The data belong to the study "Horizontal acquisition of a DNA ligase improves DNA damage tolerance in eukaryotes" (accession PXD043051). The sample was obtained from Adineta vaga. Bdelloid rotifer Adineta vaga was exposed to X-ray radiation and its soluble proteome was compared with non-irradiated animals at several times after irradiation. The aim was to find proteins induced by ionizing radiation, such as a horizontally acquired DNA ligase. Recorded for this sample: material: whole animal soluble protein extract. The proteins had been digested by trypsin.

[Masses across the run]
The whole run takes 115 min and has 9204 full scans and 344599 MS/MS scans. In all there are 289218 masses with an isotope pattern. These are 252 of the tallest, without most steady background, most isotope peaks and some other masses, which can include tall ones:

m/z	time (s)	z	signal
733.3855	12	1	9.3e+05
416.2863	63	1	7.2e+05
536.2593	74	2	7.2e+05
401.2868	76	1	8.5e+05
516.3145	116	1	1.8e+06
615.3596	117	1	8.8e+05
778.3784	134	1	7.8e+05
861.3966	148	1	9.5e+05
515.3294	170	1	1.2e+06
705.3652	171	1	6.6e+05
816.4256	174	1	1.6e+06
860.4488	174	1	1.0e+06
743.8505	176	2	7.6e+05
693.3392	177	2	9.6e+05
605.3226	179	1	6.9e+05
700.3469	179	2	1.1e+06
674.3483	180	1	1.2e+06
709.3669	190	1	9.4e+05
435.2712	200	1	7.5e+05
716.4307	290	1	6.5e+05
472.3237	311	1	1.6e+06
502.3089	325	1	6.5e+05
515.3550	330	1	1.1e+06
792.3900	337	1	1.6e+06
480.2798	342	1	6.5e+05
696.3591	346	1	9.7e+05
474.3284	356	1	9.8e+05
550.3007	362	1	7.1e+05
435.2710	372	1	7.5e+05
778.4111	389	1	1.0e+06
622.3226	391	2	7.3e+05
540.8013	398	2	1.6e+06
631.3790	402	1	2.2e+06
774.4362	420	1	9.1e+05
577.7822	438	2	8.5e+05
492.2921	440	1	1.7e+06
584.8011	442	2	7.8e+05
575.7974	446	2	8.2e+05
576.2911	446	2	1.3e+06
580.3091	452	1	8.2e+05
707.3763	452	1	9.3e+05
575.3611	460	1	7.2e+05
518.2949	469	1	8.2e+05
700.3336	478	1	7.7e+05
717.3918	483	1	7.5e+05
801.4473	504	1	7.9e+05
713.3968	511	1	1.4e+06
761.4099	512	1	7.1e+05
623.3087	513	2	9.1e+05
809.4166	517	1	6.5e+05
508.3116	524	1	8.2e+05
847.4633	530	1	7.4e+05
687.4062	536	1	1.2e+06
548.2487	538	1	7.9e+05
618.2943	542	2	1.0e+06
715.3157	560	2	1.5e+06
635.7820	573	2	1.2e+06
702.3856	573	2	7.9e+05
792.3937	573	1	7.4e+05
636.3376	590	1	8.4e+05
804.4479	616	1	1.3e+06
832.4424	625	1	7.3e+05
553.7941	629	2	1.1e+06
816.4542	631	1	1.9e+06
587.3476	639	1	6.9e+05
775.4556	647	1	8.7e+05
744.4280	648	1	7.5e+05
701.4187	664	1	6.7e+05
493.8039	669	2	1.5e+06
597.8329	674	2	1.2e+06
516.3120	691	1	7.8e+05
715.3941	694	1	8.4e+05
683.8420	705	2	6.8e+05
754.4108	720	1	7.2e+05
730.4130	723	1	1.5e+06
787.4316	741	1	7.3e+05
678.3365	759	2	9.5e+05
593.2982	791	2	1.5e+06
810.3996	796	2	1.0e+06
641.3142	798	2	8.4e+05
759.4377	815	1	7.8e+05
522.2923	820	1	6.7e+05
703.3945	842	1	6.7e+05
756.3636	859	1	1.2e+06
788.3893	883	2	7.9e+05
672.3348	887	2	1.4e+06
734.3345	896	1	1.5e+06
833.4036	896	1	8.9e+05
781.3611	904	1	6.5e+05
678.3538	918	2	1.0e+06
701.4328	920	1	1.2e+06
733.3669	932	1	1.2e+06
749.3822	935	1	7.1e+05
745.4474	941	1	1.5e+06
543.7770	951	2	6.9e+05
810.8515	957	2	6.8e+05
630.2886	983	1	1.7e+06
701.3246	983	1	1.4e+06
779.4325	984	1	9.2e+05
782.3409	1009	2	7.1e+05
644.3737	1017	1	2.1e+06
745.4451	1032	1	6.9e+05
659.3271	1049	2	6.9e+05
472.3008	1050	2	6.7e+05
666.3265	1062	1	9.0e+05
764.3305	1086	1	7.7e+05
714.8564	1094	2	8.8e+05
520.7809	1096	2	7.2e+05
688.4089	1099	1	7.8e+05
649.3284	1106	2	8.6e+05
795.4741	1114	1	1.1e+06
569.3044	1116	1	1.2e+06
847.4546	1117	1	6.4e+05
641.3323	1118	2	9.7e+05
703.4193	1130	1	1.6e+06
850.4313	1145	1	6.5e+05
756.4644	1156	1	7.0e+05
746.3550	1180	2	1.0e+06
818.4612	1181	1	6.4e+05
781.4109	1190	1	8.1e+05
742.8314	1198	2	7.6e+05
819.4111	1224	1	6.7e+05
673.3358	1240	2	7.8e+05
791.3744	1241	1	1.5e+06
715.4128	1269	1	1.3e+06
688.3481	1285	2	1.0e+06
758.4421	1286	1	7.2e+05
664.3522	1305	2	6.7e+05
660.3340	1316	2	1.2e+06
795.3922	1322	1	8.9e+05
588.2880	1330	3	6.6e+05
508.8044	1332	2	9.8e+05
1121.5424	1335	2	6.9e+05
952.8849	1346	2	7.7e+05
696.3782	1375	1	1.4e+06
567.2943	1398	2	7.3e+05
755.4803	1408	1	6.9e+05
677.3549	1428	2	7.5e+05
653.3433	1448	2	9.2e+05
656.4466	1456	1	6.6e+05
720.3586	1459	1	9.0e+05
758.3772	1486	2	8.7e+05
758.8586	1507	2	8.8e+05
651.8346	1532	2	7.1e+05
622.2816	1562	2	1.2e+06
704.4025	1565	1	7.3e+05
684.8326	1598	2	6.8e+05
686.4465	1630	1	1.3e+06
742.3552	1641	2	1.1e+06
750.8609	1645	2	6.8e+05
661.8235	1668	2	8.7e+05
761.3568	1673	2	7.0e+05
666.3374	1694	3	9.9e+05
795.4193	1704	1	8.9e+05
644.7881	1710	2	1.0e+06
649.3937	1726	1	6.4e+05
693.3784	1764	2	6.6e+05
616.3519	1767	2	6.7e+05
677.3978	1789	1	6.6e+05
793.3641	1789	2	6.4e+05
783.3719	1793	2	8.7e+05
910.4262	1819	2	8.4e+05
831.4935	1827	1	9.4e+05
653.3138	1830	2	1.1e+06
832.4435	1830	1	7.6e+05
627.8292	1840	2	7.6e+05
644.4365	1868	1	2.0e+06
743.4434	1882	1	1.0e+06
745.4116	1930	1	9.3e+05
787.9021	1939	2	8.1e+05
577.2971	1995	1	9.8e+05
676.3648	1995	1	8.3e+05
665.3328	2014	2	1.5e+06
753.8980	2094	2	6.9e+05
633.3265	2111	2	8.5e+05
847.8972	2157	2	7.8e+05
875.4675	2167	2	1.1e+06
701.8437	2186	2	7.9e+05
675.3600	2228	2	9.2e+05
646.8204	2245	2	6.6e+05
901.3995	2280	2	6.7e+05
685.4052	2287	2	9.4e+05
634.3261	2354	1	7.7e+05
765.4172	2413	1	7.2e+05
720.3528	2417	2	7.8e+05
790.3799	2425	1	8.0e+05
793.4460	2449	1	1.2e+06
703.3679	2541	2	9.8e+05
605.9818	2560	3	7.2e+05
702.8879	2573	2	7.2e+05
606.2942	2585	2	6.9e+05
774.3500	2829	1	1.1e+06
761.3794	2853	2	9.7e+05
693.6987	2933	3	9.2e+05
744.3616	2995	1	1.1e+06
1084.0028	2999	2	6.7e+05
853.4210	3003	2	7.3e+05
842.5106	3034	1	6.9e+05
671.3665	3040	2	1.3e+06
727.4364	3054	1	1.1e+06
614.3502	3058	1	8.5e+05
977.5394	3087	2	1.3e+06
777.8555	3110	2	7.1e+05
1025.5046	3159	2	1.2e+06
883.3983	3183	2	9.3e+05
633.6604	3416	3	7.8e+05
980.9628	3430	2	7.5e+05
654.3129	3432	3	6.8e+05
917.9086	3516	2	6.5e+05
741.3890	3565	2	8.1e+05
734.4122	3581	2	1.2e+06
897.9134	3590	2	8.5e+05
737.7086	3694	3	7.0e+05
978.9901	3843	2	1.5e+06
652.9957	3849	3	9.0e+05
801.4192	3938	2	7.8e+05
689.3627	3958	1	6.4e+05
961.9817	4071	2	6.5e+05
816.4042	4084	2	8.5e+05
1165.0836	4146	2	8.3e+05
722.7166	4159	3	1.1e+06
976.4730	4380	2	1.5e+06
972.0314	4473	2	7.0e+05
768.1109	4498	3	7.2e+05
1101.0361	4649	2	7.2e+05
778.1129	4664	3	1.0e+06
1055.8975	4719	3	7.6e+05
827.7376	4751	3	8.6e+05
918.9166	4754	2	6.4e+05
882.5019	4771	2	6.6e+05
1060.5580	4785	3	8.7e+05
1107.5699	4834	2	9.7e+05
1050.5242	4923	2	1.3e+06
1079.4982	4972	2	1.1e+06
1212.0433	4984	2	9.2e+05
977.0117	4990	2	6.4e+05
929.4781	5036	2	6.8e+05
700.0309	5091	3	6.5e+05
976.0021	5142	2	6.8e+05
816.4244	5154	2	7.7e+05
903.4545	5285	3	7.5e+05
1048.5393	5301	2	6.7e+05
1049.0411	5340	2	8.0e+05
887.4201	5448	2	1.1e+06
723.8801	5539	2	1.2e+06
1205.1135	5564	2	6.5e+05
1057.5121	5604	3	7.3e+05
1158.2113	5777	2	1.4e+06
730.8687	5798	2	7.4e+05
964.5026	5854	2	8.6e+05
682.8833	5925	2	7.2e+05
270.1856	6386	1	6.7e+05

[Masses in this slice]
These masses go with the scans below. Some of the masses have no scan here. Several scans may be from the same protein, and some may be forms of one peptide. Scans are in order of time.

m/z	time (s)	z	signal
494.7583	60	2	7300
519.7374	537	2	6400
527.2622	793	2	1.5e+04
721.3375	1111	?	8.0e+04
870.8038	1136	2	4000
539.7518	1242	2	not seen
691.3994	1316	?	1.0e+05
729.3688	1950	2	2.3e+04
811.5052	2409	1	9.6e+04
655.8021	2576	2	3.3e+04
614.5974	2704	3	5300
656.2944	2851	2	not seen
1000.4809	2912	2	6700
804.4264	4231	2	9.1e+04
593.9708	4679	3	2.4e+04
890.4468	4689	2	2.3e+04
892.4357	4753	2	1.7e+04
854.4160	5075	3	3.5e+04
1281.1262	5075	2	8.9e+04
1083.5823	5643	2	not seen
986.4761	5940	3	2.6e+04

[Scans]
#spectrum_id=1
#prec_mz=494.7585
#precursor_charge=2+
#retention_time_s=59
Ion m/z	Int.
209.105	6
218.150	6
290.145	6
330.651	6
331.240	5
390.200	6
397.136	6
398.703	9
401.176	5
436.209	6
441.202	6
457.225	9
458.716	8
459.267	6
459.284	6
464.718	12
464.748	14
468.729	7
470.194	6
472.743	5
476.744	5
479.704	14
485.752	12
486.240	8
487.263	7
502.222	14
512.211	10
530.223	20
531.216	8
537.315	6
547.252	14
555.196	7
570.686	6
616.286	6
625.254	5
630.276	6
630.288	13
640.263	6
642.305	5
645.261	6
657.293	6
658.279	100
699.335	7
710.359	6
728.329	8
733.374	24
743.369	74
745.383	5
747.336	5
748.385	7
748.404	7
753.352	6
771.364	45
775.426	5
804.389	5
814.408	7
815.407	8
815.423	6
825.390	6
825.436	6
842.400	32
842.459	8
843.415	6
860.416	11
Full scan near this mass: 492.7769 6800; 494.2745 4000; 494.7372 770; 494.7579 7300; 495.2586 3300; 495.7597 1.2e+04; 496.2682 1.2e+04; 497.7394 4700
Candidate: ERDEQIAK
Confidence: good, 95%
Source protein: Non-homologous end-joining factor 1 (EDS130_LOCUS229, A0A814V2K6, Adineta ricciae)
Peak identities: 218.150 = y2, 331.240 = y3, 401.176 = b3, 485.752 = p-H2O²⁺, 486.240 = p-NH3²⁺, 512.211 = b4-H2O, 530.223 = b4, 630.288 = a5, 640.263 = b5-H2O, 658.279 = b5, 743.369 = a6, 753.352 = b6-H2O, 771.364 = b6, 814.408 = a7, 842.400 = b7

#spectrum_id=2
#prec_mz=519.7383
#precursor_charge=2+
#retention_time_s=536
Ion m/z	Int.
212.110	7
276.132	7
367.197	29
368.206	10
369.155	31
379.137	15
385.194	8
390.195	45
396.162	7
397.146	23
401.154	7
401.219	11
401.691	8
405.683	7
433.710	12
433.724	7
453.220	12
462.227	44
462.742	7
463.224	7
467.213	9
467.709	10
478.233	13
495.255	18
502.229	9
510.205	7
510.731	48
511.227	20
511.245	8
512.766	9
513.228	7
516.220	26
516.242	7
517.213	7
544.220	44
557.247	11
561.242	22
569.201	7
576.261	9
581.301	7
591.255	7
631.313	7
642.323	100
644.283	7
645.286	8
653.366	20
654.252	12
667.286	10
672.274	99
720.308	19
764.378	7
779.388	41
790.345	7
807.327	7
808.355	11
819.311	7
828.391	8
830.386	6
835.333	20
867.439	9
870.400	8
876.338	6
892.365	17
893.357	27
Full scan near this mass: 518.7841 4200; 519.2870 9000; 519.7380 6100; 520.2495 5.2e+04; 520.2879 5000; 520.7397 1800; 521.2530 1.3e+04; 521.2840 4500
Candidate: DGSHFQYGK
Confidence: firm, 99%
Source protein: Uncharacterized protein (EDS130_LOCUS25436, A0A814XC68, Adineta ricciae)
Peak identities: 276.132 = internal-FQ, 367.197 = y3, 379.137 = b4-H2O, 390.195 = y6²⁺, 397.146 = b4, 433.710 = y7²⁺, 453.220 = y8-H2O²⁺, 462.227 = y8²⁺, 478.233 = y4-NH3, 495.255 = y4, 510.731 = p-H2O²⁺, 511.227 = p-NH3²⁺, 516.220 = a5, 544.220 = b5, 642.323 = y5, 644.283 = a6, 672.274 = b6, 779.388 = y6, 835.333 = b7, 892.365 = b8

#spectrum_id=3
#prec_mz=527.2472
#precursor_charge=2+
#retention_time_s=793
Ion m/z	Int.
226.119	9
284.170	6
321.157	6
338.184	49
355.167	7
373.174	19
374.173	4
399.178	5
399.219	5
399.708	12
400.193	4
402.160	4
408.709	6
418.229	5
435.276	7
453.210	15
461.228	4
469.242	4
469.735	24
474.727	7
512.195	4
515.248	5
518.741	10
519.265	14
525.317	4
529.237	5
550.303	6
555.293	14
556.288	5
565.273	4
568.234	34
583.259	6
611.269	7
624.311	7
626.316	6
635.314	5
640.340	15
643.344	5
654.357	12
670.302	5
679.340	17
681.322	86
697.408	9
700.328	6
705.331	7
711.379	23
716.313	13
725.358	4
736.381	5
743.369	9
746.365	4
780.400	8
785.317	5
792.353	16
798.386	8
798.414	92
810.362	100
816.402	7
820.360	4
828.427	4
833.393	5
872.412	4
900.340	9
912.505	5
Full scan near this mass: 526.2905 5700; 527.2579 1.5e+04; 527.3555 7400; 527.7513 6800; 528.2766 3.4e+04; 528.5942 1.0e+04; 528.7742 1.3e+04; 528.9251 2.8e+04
Candidate: DKELDDYR
Confidence: firm, 99%
Source protein: Non-homologous end-joining factor 1 (EDS130_LOCUS229, A0A814V2K6, Adineta ricciae)
Peak identities: 226.119 = b2-H2O, 321.157 = y2-NH3, 338.184 = y2, 355.167 = b3-H2O, 373.174 = b3, 453.210 = y3, 461.228 = y7-NH3²⁺, 469.735 = y7²⁺, 518.741 = p-NH3²⁺, 568.234 = y4, 681.322 = y5, 716.313 = b6, 792.353 = y6-H2O, 810.362 = y6

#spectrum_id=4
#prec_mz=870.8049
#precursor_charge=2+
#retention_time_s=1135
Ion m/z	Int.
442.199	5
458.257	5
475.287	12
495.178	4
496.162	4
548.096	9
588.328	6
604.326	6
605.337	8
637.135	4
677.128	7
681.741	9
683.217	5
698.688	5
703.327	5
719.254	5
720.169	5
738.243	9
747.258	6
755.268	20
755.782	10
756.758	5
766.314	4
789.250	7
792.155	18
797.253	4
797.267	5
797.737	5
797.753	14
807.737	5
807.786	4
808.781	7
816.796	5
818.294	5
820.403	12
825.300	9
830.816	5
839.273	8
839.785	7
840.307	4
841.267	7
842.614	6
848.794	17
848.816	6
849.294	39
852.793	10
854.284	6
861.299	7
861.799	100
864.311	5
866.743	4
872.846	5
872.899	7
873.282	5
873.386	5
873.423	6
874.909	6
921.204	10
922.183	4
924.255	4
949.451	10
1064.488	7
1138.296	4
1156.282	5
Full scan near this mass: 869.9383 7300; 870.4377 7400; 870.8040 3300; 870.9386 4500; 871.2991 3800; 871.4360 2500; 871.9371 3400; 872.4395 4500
Candidate: unassigned

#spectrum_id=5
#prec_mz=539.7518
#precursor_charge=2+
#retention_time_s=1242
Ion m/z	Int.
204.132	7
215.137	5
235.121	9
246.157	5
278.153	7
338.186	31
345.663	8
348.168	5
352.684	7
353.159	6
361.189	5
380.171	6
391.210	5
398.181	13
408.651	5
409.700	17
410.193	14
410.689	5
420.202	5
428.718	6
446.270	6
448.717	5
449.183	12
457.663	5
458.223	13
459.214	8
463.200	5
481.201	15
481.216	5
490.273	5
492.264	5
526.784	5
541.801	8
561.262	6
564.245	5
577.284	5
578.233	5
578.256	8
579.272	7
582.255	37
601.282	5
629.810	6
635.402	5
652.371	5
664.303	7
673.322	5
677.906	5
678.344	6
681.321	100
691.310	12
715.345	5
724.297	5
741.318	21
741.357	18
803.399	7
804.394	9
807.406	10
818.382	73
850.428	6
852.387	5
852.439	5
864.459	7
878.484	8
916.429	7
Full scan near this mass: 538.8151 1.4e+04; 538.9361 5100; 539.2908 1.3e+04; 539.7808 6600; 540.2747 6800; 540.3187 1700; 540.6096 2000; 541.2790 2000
Candidate: YPHVEDYR
Confidence: firm, 99%
Source protein: a variant or close relative of Proteasome activator complex subunit 3 (XAT740_LOCUS33840, A0A815KFV7, Adineta ricciae)
Peak identities: 235.121 = internal-PH, 338.186 = y2, 380.171 = b3-H2O, 398.181 = b3, 409.700 = y6²⁺, 458.223 = y7²⁺, 564.245 = y4-H2O, 578.256 = internal-PHVED, 582.255 = y4, 664.303 = y5-NH3, 681.321 = y5, 741.318 = b6, 818.382 = y6

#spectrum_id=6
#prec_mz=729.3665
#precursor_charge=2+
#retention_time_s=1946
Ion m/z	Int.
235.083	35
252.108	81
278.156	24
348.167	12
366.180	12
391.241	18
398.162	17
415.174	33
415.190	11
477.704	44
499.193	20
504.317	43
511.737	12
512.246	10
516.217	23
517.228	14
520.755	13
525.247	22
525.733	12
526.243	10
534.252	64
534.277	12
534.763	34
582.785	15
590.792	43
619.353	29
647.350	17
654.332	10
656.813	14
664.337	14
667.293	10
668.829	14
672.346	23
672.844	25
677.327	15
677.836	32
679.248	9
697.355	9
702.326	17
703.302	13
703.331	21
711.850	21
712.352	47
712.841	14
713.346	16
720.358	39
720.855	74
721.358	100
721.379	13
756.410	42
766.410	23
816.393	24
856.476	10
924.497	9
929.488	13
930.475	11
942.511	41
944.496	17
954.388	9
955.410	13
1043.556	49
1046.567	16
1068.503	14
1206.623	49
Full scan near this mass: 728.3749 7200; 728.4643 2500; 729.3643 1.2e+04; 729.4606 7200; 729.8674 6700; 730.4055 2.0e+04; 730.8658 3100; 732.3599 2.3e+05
Candidate: NHYTSVHDLLMK
Confidence: tentative, 50%
Other contenders: NHYTSVHDILMK, tentative, 50%
Source protein: Proteasome activator complex subunit 3 (XAT740_LOCUS33840, A0A815KFV7, Adineta ricciae)
Peak identities, assuming the first: 235.083 = b2-NH3, 252.108 = b2, 278.156 = y2, 366.180 = internal-HDL, 391.241 = y3, 415.174 = b3, 477.704 = b8²⁺, 499.193 = b4-NH3, 504.317 = y4, 516.217 = b4, 525.247 = b9-H2O²⁺, 525.733 = b9-NH3²⁺, 534.252 = b9²⁺, 590.792 = b10²⁺, 619.353 = y5, 672.346 = y11²⁺, 672.844 = y11²⁺+i, 702.326 = b6, 720.358 = p-H2O²⁺, 720.855 = p-NH3²⁺, 721.358 = p-NH3²⁺+i, 756.410 = y6, 924.497 = y8-H2O, 942.511 = y8, 1043.556 = y9, 1206.623 = y10

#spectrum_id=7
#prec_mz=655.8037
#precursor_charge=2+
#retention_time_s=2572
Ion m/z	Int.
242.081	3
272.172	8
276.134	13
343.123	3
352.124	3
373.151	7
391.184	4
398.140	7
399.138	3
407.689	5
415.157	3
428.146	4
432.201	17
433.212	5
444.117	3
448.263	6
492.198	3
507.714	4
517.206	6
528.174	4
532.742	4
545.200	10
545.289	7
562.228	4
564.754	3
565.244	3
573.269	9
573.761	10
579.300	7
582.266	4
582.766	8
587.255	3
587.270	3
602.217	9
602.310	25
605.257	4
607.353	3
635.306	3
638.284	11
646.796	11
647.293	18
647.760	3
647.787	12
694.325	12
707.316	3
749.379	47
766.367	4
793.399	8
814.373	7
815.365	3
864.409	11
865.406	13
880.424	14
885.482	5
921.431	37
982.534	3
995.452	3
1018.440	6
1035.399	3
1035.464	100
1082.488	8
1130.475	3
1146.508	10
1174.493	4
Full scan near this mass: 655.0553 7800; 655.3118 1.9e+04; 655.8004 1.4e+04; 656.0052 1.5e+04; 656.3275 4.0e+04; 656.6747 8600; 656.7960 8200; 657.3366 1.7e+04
Candidate: FQNGDFGLC[+57.0215]PR
Confidence: firm, 99%
Source protein: Casein kinase II subunit beta (EDS130_LOCUS9128, A0A813YQM4, Adineta ricciae)
Peak identities: 272.172 = y2, 276.134 = b2, 373.151 = b3-NH3, 415.157 = internal-QNGD, 432.201 = y3, 433.212 = internal-DFGL, 545.200 = b5-NH3, 545.289 = y4, 562.228 = b5, 573.269 = y10-H2O²⁺, 573.761 = y10-NH3²⁺, 582.266 = y10²⁺, 602.310 = y5, 646.796 = p-H2O²⁺, 647.293 = p-NH3²⁺, 749.379 = y6, 864.409 = y7, 921.431 = y8, 1018.440 = y9-NH3, 1035.464 = y9, 1146.508 = y10-NH3

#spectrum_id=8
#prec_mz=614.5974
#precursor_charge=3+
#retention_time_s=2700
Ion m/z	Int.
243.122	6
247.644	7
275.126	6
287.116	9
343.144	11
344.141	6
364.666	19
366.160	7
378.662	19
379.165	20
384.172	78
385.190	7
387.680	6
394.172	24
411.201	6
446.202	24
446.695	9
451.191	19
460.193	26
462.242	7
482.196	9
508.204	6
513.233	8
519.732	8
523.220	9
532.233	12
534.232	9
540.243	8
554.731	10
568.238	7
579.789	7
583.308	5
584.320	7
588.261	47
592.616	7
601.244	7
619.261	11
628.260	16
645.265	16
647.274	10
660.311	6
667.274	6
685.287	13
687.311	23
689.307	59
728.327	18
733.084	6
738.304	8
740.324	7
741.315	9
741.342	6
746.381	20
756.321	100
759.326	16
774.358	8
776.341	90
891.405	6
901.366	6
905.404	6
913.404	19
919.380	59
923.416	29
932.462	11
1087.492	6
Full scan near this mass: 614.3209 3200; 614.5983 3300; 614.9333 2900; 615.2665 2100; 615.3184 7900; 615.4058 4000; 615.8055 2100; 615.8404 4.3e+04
Candidate: HHHTDGAYFSTGFPHM
Confidence: firm, 99%
Source protein: Casein kinase II subunit beta (EDS130_LOCUS9128, A0A813YQM4, Adineta ricciae)
Peak identities: 275.126 = b2, 287.116 = y2, 343.144 = b6²⁺, 366.160 = y3-H2O, 378.662 = b7²⁺, 384.172 = y3, 394.172 = b3-H2O, 451.191 = b8-H2O²⁺, 460.193 = b8²⁺, 513.233 = b4, 568.238 = b10-H2O²⁺, 588.261 = y5, 628.260 = b5, 647.274 = b12-H2O²⁺, 667.274 = b6-H2O, 685.287 = b6, 689.307 = y6, 728.327 = a7, 738.304 = b7-H2O, 756.321 = b7, 776.341 = y7, 901.366 = b8-H2O, 905.404 = y8-H2O, 919.380 = b8, 923.416 = y8

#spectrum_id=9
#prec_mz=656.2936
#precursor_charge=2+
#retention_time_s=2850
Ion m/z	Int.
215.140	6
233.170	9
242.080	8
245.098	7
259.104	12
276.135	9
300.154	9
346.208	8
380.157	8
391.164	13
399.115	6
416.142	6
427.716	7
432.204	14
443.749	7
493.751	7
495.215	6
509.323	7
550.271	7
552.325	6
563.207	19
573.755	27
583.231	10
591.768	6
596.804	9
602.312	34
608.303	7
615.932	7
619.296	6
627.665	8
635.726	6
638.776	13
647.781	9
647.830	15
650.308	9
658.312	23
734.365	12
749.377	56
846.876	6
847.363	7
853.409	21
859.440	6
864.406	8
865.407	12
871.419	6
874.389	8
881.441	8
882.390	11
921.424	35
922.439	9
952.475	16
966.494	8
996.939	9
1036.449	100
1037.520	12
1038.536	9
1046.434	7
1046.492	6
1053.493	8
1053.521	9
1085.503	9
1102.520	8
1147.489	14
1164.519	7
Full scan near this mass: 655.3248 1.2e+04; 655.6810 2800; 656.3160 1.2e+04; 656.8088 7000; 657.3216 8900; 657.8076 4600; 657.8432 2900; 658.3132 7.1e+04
Against scan 7, the neutral mass is about 0.98 Da heavier. Recurring here: scan 7's b2, y3, y5, y6, y7 and y8. Moved by the same mass: that scan's b5 to 563.207, y9 to 1036.449.
Candidate: FQN[+0.9840]GDFGLC[+57.0215]PR
Confidence: firm, 99%
Source protein: Casein kinase II subunit beta (EDS130_LOCUS9128, A0A813YQM4, Adineta ricciae)
Peak identities: 259.104 = b2-NH3, 276.135 = b2, 391.164 = b3, 416.142 = internal-QN[+0.9840]GD, 432.204 = y3, 563.207 = b5, 573.755 = y10-H2O²⁺, 602.312 = y5, 647.781 = p-NH3²⁺, 749.377 = y6, 847.363 = y7-NH3, 864.406 = y7, 921.424 = y8, 1036.449 = y9, 1147.489 = y10-NH3, 1164.519 = y10

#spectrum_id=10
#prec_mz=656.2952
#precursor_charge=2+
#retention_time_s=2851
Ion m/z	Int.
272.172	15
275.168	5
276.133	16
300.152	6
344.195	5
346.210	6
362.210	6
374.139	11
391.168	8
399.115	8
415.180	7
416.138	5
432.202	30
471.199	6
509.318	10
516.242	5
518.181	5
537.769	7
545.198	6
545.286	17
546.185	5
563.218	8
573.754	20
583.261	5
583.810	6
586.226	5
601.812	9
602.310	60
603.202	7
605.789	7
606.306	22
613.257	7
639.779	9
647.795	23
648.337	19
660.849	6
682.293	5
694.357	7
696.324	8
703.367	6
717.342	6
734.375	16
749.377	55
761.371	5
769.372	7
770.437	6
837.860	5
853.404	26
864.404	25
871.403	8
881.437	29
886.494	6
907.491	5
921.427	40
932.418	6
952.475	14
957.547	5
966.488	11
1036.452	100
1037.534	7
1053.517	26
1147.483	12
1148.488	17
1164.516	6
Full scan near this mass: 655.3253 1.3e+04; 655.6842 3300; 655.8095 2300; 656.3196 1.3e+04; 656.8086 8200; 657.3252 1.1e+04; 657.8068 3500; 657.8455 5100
Same precursor as scan 9 and at about the same time. The peaks in common include that scan's b2, y3, y5, y6, y7, y8, y9 and y10.
Candidate: FQN[+0.9840]GDFGLC[+57.0215]PR
Confidence: firm, 99%
Source protein: Casein kinase II subunit beta (EDS130_LOCUS9128, A0A813YQM4, Adineta ricciae)
Peak identities: 272.172 = y2, 276.133 = b2, 374.139 = b3-NH3, 415.180 = y3-NH3, 432.202 = y3, 545.198 = b5-H2O, 545.286 = y4, 546.185 = b5-NH3, 573.754 = y10-H2O²⁺, 602.310 = y5, 749.377 = y6, 864.404 = y7, 921.427 = y8, 1036.452 = y9, 1147.483 = y10-NH3, 1148.488 = y10-NH3+i, 1164.516 = y10

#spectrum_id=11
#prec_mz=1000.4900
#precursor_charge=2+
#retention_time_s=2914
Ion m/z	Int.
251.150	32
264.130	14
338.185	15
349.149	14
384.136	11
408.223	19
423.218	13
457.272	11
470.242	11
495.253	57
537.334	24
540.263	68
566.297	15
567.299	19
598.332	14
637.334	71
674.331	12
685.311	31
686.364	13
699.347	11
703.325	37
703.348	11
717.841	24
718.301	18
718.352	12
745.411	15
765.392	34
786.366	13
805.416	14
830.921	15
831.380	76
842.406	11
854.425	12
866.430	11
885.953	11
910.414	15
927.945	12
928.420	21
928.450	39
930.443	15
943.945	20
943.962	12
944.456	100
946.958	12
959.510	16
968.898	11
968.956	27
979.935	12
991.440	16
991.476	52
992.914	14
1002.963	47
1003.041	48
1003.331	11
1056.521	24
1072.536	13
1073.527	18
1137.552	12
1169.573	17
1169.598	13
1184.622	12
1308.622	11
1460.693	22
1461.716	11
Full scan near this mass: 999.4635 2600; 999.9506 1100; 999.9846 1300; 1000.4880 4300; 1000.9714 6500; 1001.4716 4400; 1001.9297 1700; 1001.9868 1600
Candidate: IHSMAYQLQYQAASNFK
Confidence: firm, 99%
Source protein: Casein kinase II subunit beta (EDS130_LOCUS9128, A0A813YQM4, Adineta ricciae)
Peak identities: 251.150 = b2, 338.185 = b3, 349.149 = internal-SNF, 408.223 = y3, 495.253 = y4, 540.263 = b5, 566.297 = y5, 637.334 = y6, 685.311 = b6-H2O, 703.325 = b6, 717.841 = b12²⁺, 765.392 = y7, 831.380 = b7, 928.450 = y8, 943.945 = y16²⁺, 944.456 = b8, 991.476 = p-H2O²⁺, 1056.521 = y9, 1072.536 = b9, 1169.598 = y10, 1460.693 = y12

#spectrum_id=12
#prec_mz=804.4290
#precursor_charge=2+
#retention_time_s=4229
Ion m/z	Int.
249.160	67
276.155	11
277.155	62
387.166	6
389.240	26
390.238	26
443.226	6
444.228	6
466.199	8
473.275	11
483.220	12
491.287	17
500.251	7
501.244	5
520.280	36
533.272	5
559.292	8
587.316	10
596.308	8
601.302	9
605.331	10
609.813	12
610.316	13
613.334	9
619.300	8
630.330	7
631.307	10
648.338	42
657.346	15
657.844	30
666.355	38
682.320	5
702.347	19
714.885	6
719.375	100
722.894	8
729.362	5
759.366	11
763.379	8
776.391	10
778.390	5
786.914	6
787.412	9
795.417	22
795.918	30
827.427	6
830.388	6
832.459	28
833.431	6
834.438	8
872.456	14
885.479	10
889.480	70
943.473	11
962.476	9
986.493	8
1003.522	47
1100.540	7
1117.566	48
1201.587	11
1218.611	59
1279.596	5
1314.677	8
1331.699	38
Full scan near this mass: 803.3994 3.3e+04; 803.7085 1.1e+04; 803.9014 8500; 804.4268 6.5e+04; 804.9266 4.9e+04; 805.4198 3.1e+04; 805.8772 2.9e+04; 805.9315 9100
Candidate: YILTNNGIAQMLEK
Confidence: firm, 99%
Source protein: Casein kinase II subunit beta (EDS130_LOCUS9128, A0A813YQM4, Adineta ricciae)
Peak identities: 249.160 = a2, 276.155 = y2, 277.155 = b2, 389.240 = y3, 390.238 = b3, 443.226 = internal-LTNN, 444.228 = internal-IAQM, 473.275 = b4-H2O, 491.287 = b4, 520.280 = y4, 559.292 = y10²⁺, 587.316 = b5-H2O, 601.302 = y11-NH3²⁺, 605.331 = b5, 609.813 = y11²⁺, 610.316 = y11²⁺+i, 630.330 = y5-H2O, 631.307 = y5-NH3, 648.338 = y5, 657.346 = y12-H2O²⁺, 657.844 = y12-NH3²⁺, 666.355 = y12²⁺, 702.347 = b6-NH3, 719.375 = b6, 722.894 = y13²⁺, 759.366 = b7-NH3, 776.391 = b7, 795.417 = p-H2O²⁺, 795.918 = p-NH3²⁺, 832.459 = y7, 872.456 = b8-NH3, 889.480 = b8, 986.493 = y9-NH3, 1003.522 = y9, 1100.540 = y10-NH3, 1117.566 = y10, 1218.611 = y11, 1314.677 = b12-H2O, 1331.699 = y12

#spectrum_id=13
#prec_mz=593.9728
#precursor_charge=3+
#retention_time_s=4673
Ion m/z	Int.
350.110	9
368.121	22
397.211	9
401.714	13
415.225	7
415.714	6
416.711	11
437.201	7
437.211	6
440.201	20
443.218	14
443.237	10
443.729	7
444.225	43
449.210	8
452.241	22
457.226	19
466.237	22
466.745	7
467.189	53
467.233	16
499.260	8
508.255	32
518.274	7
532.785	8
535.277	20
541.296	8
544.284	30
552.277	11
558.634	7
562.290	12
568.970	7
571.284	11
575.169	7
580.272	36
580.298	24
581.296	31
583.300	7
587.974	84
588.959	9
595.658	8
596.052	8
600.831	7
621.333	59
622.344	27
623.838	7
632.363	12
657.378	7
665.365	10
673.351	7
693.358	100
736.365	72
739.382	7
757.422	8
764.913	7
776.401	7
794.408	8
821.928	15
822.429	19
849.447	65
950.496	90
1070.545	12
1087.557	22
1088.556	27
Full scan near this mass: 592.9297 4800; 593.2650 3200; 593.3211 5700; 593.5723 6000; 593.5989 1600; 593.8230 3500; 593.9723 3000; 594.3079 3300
Candidate: HDDVLLHTLDLAFDR
Confidence: firm, 99%
Source protein: Non-homologous end-joining factor 1 (EDS130_LOCUS229, A0A814V2K6, Adineta ricciae)
Peak identities: 350.110 = b3-H2O, 368.121 = b3, 415.714 = b7²⁺, 416.711 = y7-NH3²⁺, 437.211 = y3, 443.218 = internal-DDVL, 457.226 = b8-H2O²⁺, 466.237 = b8²⁺, 466.745 = y8-H2O²⁺, 467.189 = b4, 467.233 = y8-NH3²⁺, 508.255 = y4, 535.277 = y9-H2O²⁺, 544.284 = y9²⁺, 552.277 = a5, 571.284 = b10-H2O²⁺, 580.272 = b5, 580.298 = b10²⁺, 587.974 = p-H2O³⁺, 600.831 = y10²⁺, 621.333 = y5, 665.365 = a6, 693.358 = b6, 736.365 = y6, 794.408 = b14-H2O²⁺, 821.928 = y14²⁺, 822.429 = y14²⁺+i, 849.447 = y7, 950.496 = y8, 1070.545 = y9-NH3, 1087.557 = y9, 1088.556 = y9+i

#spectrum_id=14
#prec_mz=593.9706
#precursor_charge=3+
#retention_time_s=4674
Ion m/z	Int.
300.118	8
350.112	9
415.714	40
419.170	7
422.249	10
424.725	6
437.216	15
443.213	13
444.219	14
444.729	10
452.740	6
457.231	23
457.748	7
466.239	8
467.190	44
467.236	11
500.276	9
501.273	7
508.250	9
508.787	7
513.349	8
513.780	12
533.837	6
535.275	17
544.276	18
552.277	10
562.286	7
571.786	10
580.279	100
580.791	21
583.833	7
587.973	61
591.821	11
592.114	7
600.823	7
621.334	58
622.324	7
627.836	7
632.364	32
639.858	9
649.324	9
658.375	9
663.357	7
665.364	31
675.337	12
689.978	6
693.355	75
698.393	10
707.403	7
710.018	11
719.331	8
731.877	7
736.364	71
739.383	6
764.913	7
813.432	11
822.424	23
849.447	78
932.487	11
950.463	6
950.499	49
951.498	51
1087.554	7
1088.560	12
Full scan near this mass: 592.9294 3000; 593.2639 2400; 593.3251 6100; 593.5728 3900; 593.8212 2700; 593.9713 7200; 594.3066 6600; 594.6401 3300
The same precursor as scan 13 and at about the same time. The peaks in common include scan 13's y4, y5, y6, y7, y8, y9, y9²⁺ and y10²⁺.
Candidate: HDDVLLHTLDLAFDR
Confidence: firm, 99%
Source protein: Non-homologous end-joining factor 1 (EDS130_LOCUS229, A0A814V2K6, Adineta ricciae)
Peak identities: 350.112 = b3-H2O, 415.714 = b7²⁺, 437.216 = y3, 443.213 = internal-DDVL, 457.231 = b8-H2O²⁺, 466.239 = b8²⁺, 467.190 = b4, 467.236 = y8-NH3²⁺, 508.250 = y4, 513.780 = b9-H2O²⁺, 535.275 = y9-H2O²⁺, 544.276 = y9²⁺, 552.277 = a5, 580.279 = b5, 587.973 = p-H2O³⁺, 591.821 = y10-H2O²⁺, 600.823 = y10²⁺, 621.334 = y5, 627.836 = b11-H2O²⁺, 663.357 = b12-H2O²⁺, 665.364 = a6, 675.337 = b6-H2O, 693.355 = b6, 698.393 = y12-NH3²⁺, 719.331 = y6-NH3, 736.364 = y6, 849.447 = y7, 932.487 = y8-H2O, 950.499 = y8, 951.498 = y8+i, 1087.554 = y9

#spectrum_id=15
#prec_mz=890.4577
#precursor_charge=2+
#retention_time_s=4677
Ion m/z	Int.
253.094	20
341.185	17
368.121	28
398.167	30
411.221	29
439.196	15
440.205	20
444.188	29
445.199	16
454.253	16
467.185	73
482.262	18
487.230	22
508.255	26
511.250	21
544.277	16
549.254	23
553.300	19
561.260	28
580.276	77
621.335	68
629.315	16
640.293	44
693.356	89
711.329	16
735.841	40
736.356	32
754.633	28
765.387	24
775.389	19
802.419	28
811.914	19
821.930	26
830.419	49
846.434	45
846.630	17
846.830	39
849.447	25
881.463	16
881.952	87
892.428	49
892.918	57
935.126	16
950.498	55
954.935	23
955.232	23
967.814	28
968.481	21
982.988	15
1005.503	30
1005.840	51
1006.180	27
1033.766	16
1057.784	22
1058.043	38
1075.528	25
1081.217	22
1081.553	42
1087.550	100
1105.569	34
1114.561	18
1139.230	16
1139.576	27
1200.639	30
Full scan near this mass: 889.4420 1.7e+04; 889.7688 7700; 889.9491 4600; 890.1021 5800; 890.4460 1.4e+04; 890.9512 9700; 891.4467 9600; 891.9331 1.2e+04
The same neutral mass as scan 13, at another charge and at about the same time. Recurring here: scan 13's y4, y5, y6, y7, y8, y9, y9²⁺ and y14²⁺.
Candidate: HDDVLLHTLDLAFDR
Confidence: firm, 99%
Source protein: Non-homologous end-joining factor 1 (EDS130_LOCUS229, A0A814V2K6, Adineta ricciae)
Peak identities: 253.094 = b2, 368.121 = b3, 439.196 = a4, 467.185 = b4, 508.255 = y4, 544.277 = y9²⁺, 580.276 = b5, 621.335 = y5, 693.356 = b6, 736.356 = y6, 802.419 = a7, 821.930 = y14²⁺, 830.419 = b7, 849.447 = y7, 881.463 = p-H2O²⁺, 881.952 = p-NH3²⁺, 950.498 = y8, 1087.550 = y9, 1200.639 = y10

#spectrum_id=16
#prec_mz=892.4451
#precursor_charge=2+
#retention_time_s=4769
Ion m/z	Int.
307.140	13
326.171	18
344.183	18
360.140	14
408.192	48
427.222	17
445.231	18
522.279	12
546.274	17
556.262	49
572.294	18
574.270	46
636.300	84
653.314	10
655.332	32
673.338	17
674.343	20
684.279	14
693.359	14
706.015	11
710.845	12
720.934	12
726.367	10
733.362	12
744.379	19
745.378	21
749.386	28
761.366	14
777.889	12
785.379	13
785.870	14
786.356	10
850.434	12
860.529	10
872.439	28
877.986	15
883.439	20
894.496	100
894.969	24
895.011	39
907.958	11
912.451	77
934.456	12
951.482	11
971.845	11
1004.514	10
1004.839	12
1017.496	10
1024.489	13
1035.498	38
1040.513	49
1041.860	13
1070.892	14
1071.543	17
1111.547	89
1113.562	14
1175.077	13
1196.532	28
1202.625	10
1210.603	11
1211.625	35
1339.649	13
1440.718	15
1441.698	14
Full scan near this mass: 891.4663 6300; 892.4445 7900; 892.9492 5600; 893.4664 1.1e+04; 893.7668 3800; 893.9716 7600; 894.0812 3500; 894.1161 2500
Candidate: TLETEVAQYIDLTC[+57.0215]K
Confidence: firm, 99%
Source protein: Proteasome activator complex subunit 3 (XAT740_LOCUS33840, A0A815KFV7, Adineta ricciae)
Peak identities: 307.140 = y2, 326.171 = b3-H2O, 344.183 = b3, 360.140 = internal-ETE, 408.192 = y3, 427.222 = b4-H2O, 445.231 = b4, 546.274 = a5, 556.262 = b5-H2O, 574.270 = b5, 636.300 = y5, 655.332 = b6-H2O, 673.338 = b6, 726.367 = b7-H2O, 744.379 = b7, 749.386 = y6, 785.379 = y13²⁺, 872.439 = b8, 883.439 = p-H2O²⁺, 912.451 = y7, 1017.496 = b9-H2O, 1035.498 = b9, 1040.513 = y8, 1111.547 = y9, 1210.603 = y10, 1339.649 = y11, 1440.718 = y12

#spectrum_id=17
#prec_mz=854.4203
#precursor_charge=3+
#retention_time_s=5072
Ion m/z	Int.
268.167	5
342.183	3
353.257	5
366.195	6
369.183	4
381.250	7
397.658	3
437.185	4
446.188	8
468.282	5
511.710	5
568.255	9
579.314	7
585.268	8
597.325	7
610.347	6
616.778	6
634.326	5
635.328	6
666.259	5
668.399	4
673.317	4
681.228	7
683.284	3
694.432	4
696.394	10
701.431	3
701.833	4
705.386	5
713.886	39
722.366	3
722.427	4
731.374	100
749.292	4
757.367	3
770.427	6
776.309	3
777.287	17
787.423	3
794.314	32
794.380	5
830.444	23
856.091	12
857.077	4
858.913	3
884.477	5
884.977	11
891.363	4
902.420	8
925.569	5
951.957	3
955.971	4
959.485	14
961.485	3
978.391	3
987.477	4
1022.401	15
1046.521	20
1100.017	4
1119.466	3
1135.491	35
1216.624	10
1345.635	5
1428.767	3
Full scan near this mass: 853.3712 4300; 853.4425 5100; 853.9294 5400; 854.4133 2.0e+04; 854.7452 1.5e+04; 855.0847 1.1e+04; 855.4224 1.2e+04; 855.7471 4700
Candidate: IYC[+57.0215]DNQPMLPIGLSEVPGEAMVK
Confidence: firm, 99%
Source protein: Casein kinase II subunit beta (EDS130_LOCUS9128, A0A813YQM4, Adineta ricciae)
Peak identities: 268.167 = internal-PIG, 342.183 = internal-PML, 366.195 = y7²⁺, 381.250 = internal-LPIG, 437.185 = b3, 468.282 = internal-PIGLS, 585.268 = internal-PGEAMV, 597.325 = internal-PIGLSE, 634.326 = y6, 666.259 = b5, 713.886 = y14²⁺, 731.374 = y7, 770.427 = y15²⁺, 776.309 = b6-H2O, 777.287 = b6-NH3, 794.314 = b6, 830.444 = y8, 884.477 = y17²⁺, 891.363 = b7, 959.485 = y9, 1022.401 = b8, 1046.521 = y10, 1135.491 = b9, 1216.624 = y12, 1345.635 = b11

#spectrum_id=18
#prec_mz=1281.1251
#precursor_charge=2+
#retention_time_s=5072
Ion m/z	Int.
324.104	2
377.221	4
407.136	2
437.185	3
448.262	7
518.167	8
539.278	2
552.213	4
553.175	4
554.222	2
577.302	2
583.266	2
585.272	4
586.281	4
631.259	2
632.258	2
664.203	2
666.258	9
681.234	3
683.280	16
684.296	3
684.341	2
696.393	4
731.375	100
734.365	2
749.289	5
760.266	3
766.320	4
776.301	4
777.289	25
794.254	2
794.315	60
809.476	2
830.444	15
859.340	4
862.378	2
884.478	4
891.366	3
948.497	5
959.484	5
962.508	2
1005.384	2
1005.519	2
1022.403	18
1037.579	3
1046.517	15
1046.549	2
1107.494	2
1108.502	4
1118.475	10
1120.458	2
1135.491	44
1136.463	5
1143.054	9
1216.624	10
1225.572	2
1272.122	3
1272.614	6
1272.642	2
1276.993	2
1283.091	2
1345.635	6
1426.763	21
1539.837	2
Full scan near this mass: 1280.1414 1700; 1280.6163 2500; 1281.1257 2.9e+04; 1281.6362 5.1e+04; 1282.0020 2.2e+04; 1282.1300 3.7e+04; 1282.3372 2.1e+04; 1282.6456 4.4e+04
The same neutral mass as scan 17, at another charge and at about the same time. Shared peaks include that scan's b9, b11, y7, y8, y9, y10, y12 and y17²⁺.
Candidate: IYC[+57.0215]DNQPMLPIGLSEVPGEAMVK
Confidence: firm, 99%
Source protein: Casein kinase II subunit beta (EDS130_LOCUS9128, A0A813YQM4, Adineta ricciae)
Peak identities: 324.104 = internal-YC[+57.0215], 377.221 = y3, 437.185 = b3, 448.262 = y4, 518.167 = internal-C[+57.0215]DNQ, 552.213 = b4, 553.175 = internal-YC[+57.0215]DN, 577.302 = y5, 585.272 = internal-PGEAMV, 666.258 = b5, 731.375 = y7, 766.320 = a6, 776.301 = b6-H2O, 777.289 = b6-NH3, 794.315 = b6, 830.444 = y8, 884.478 = y17²⁺, 891.366 = b7, 948.497 = y18²⁺, 959.484 = y9, 1005.384 = b8-NH3, 1005.519 = y19²⁺, 1022.403 = b8, 1046.517 = y10, 1107.494 = a9, 1118.475 = b9-NH3, 1135.491 = b9, 1143.054 = y21²⁺, 1216.624 = y12, 1272.122 = p-H2O²⁺, 1272.614 = p-NH3²⁺, 1345.635 = b11, 1426.763 = y14, 1539.837 = y15

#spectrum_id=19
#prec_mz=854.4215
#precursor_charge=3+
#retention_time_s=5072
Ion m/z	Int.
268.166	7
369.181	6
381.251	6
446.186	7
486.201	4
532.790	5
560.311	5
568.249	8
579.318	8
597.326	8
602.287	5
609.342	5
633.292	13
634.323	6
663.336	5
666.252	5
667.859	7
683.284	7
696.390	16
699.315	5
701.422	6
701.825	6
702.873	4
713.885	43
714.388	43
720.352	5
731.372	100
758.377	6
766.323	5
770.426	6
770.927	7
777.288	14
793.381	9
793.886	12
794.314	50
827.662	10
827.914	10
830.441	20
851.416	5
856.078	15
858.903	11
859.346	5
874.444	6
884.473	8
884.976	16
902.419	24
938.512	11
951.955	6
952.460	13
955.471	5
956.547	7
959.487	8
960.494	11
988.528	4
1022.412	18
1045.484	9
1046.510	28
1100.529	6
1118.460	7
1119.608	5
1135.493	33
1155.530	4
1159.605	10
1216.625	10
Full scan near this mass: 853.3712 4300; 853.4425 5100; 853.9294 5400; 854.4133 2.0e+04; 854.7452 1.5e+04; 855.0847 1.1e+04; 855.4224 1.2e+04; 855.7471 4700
Same precursor as scan 17 and at about the same time. Shared peaks include that scan's y7, y8, y9, y10, y12, y14²⁺, y15²⁺ and y17²⁺.
Candidate: IYC[+57.0215]DNQPMLPIGLSEVPGEAMVK
Confidence: firm, 99%
Source protein: Casein kinase II subunit beta (EDS130_LOCUS9128, A0A813YQM4, Adineta ricciae)
Peak identities: 268.166 = internal-PIG, 381.251 = internal-LPIG, 486.201 = internal-PGEAM, 597.326 = internal-PIGLSE, 609.342 = internal-PMLPIG, 634.323 = y6, 666.252 = b5, 713.885 = y14²⁺, 714.388 = y14²⁺+i, 731.372 = y7, 766.323 = a6, 770.426 = y15²⁺, 770.927 = y15²⁺+i, 777.288 = b6-NH3, 794.314 = b6, 830.441 = y8, 884.473 = y17²⁺, 884.976 = y17²⁺+i, 959.487 = y9, 1022.412 = b8, 1046.510 = y10, 1118.460 = b9-NH3, 1135.493 = b9, 1159.605 = y11, 1216.625 = y12

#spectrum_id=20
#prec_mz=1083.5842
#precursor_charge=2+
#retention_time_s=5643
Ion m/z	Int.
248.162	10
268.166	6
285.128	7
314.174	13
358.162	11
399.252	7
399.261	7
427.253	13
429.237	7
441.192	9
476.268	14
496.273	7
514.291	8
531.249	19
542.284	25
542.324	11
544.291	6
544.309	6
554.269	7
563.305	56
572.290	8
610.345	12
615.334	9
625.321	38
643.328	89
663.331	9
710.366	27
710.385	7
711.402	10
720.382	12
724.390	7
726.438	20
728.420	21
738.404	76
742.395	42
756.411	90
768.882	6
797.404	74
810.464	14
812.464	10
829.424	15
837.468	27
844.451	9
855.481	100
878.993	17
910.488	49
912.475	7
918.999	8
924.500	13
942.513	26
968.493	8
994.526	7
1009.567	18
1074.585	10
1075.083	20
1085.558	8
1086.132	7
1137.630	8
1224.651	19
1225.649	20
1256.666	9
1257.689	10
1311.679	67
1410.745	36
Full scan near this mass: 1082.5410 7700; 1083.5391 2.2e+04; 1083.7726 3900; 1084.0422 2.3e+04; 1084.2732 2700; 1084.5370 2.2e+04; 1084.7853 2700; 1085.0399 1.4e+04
Candidate: ALELDTLVSSQVLSFSEVTK
Confidence: firm, 99%
Source protein: a variant or close relative of Proteasome activator complex subunit 3 (XAT740_LOCUS33840, A0A815KFV7, Adineta ricciae)
Peak identities: 248.162 = y2, 314.174 = b3, 358.162 = internal-ELD, 399.261 = a4, 427.253 = b4, 429.237 = internal-DTLV, 476.268 = y4, 514.291 = a5, 542.284 = b5, 563.305 = y5, 615.334 = a6, 625.321 = b6-H2O, 643.328 = b6, 710.366 = y6, 728.420 = a7, 738.404 = b7-H2O, 756.411 = b7, 797.404 = y7, 837.468 = b8-H2O, 855.481 = b8, 910.488 = y8, 924.500 = b9-H2O, 942.513 = b9, 1009.567 = y9, 1074.585 = p-H2O²⁺, 1075.083 = p-NH3²⁺, 1137.630 = y10, 1224.651 = y11, 1225.649 = y11+i, 1256.666 = b12, 1311.679 = y12, 1410.745 = y13

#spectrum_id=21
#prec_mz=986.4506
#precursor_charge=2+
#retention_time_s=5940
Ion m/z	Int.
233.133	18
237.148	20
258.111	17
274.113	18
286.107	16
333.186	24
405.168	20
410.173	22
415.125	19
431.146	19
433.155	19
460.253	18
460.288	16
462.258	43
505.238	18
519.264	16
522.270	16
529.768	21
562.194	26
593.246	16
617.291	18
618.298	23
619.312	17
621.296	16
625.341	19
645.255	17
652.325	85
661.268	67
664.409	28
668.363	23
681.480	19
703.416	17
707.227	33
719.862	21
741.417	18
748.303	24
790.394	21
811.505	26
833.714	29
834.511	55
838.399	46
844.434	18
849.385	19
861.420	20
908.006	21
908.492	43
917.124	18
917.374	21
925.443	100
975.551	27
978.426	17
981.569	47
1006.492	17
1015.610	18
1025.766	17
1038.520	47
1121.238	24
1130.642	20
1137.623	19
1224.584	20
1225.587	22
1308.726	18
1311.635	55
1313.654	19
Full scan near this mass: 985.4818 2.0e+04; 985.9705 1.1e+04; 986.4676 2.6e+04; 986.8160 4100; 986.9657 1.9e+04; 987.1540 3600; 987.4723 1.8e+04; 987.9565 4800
Candidate: [+42.0106]-SSSEEVSWISWFC[+57.0215]GLR
Confidence: firm, 99%
Source protein: Casein kinase II subunit beta (EDS130_LOCUS9128, A0A813YQM4, Adineta ricciae)
Peak identities: 286.107 = b3-H2O, 433.155 = b4, 562.194 = b5, 652.325 = y5, 661.268 = b6, 748.303 = b7, 838.399 = y6, 925.443 = y7, 1038.520 = y8, 1224.584 = y9, 1225.587 = y9+i, 1311.635 = y10

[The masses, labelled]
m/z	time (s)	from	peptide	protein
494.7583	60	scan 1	ERDEQIAK	Non-homologous end-joining factor 1 (A0A814V2K6)
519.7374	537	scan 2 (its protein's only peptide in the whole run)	DGSHFQYGK	Uncharacterized protein (A0A814XC68) (rests on one peptide)
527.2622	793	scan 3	DKELDDYR	Non-homologous end-joining factor 1 (A0A814V2K6)
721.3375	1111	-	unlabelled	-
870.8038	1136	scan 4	unlabelled	-
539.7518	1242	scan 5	YPHVEDYR	a variant or close relative of Proteasome activator complex subunit 3 (A0A815KFV7)
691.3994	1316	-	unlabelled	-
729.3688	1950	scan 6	NHYTSVHDLLMK (I or L uncertain)	Proteasome activator complex subunit 3 (A0A815KFV7)
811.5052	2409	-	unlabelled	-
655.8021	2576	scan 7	FQNGDFGLC[+57.0215]PR	Casein kinase II subunit beta (A0A813YQM4)
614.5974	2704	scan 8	HHHTDGAYFSTGFPHM	Casein kinase II subunit beta (A0A813YQM4)
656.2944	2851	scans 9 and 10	FQN[+0.9840]GDFGLC[+57.0215]PR	Casein kinase II subunit beta (A0A813YQM4)
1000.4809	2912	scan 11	IHSMAYQLQYQAASNFK	Casein kinase II subunit beta (A0A813YQM4)
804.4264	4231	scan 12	YILTNNGIAQMLEK	Casein kinase II subunit beta (A0A813YQM4)
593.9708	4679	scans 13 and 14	HDDVLLHTLDLAFDR	Non-homologous end-joining factor 1 (A0A814V2K6)
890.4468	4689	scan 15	HDDVLLHTLDLAFDR	Non-homologous end-joining factor 1 (A0A814V2K6)
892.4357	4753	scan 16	TLETEVAQYIDLTC[+57.0215]K	Proteasome activator complex subunit 3 (A0A815KFV7)
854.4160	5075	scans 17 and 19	IYC[+57.0215]DNQPMLPIGLSEVPGEAMVK	Casein kinase II subunit beta (A0A813YQM4)
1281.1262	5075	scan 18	IYC[+57.0215]DNQPMLPIGLSEVPGEAMVK	Casein kinase II subunit beta (A0A813YQM4)
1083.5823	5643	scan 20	ALELDTLVSSQVLSFSEVTK	a variant or close relative of Proteasome activator complex subunit 3 (A0A815KFV7)
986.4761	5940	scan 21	[+42.0106]-SSSEEVSWISWFC[+57.0215]GLR	Casein kinase II subunit beta (A0A813YQM4)

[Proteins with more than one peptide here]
- Scans 1, 3, 13, 14 and 15: 3 peptides of Non-homologous end-joining factor 1 (EDS130_LOCUS229, A0A814V2K6, Adineta ricciae). These scans cover residues 191-198, 232-246 and 326-333 of its 340 residues.
- Scans 5, 6, 16 and 20: 4 peptides of Proteasome activator complex subunit 3 (XAT740_LOCUS33840, A0A815KFV7, Adineta ricciae) or of its close relatives.
- Scans 7, 8, 9, 10, 11, 12, 17, 18, 19 and 21: 6 peptides of Casein kinase II subunit beta (EDS130_LOCUS9128, A0A813YQM4, Adineta ricciae). These scans cover residues 493-508, 580-627, 644-659 and 685-701 of its 726 residues.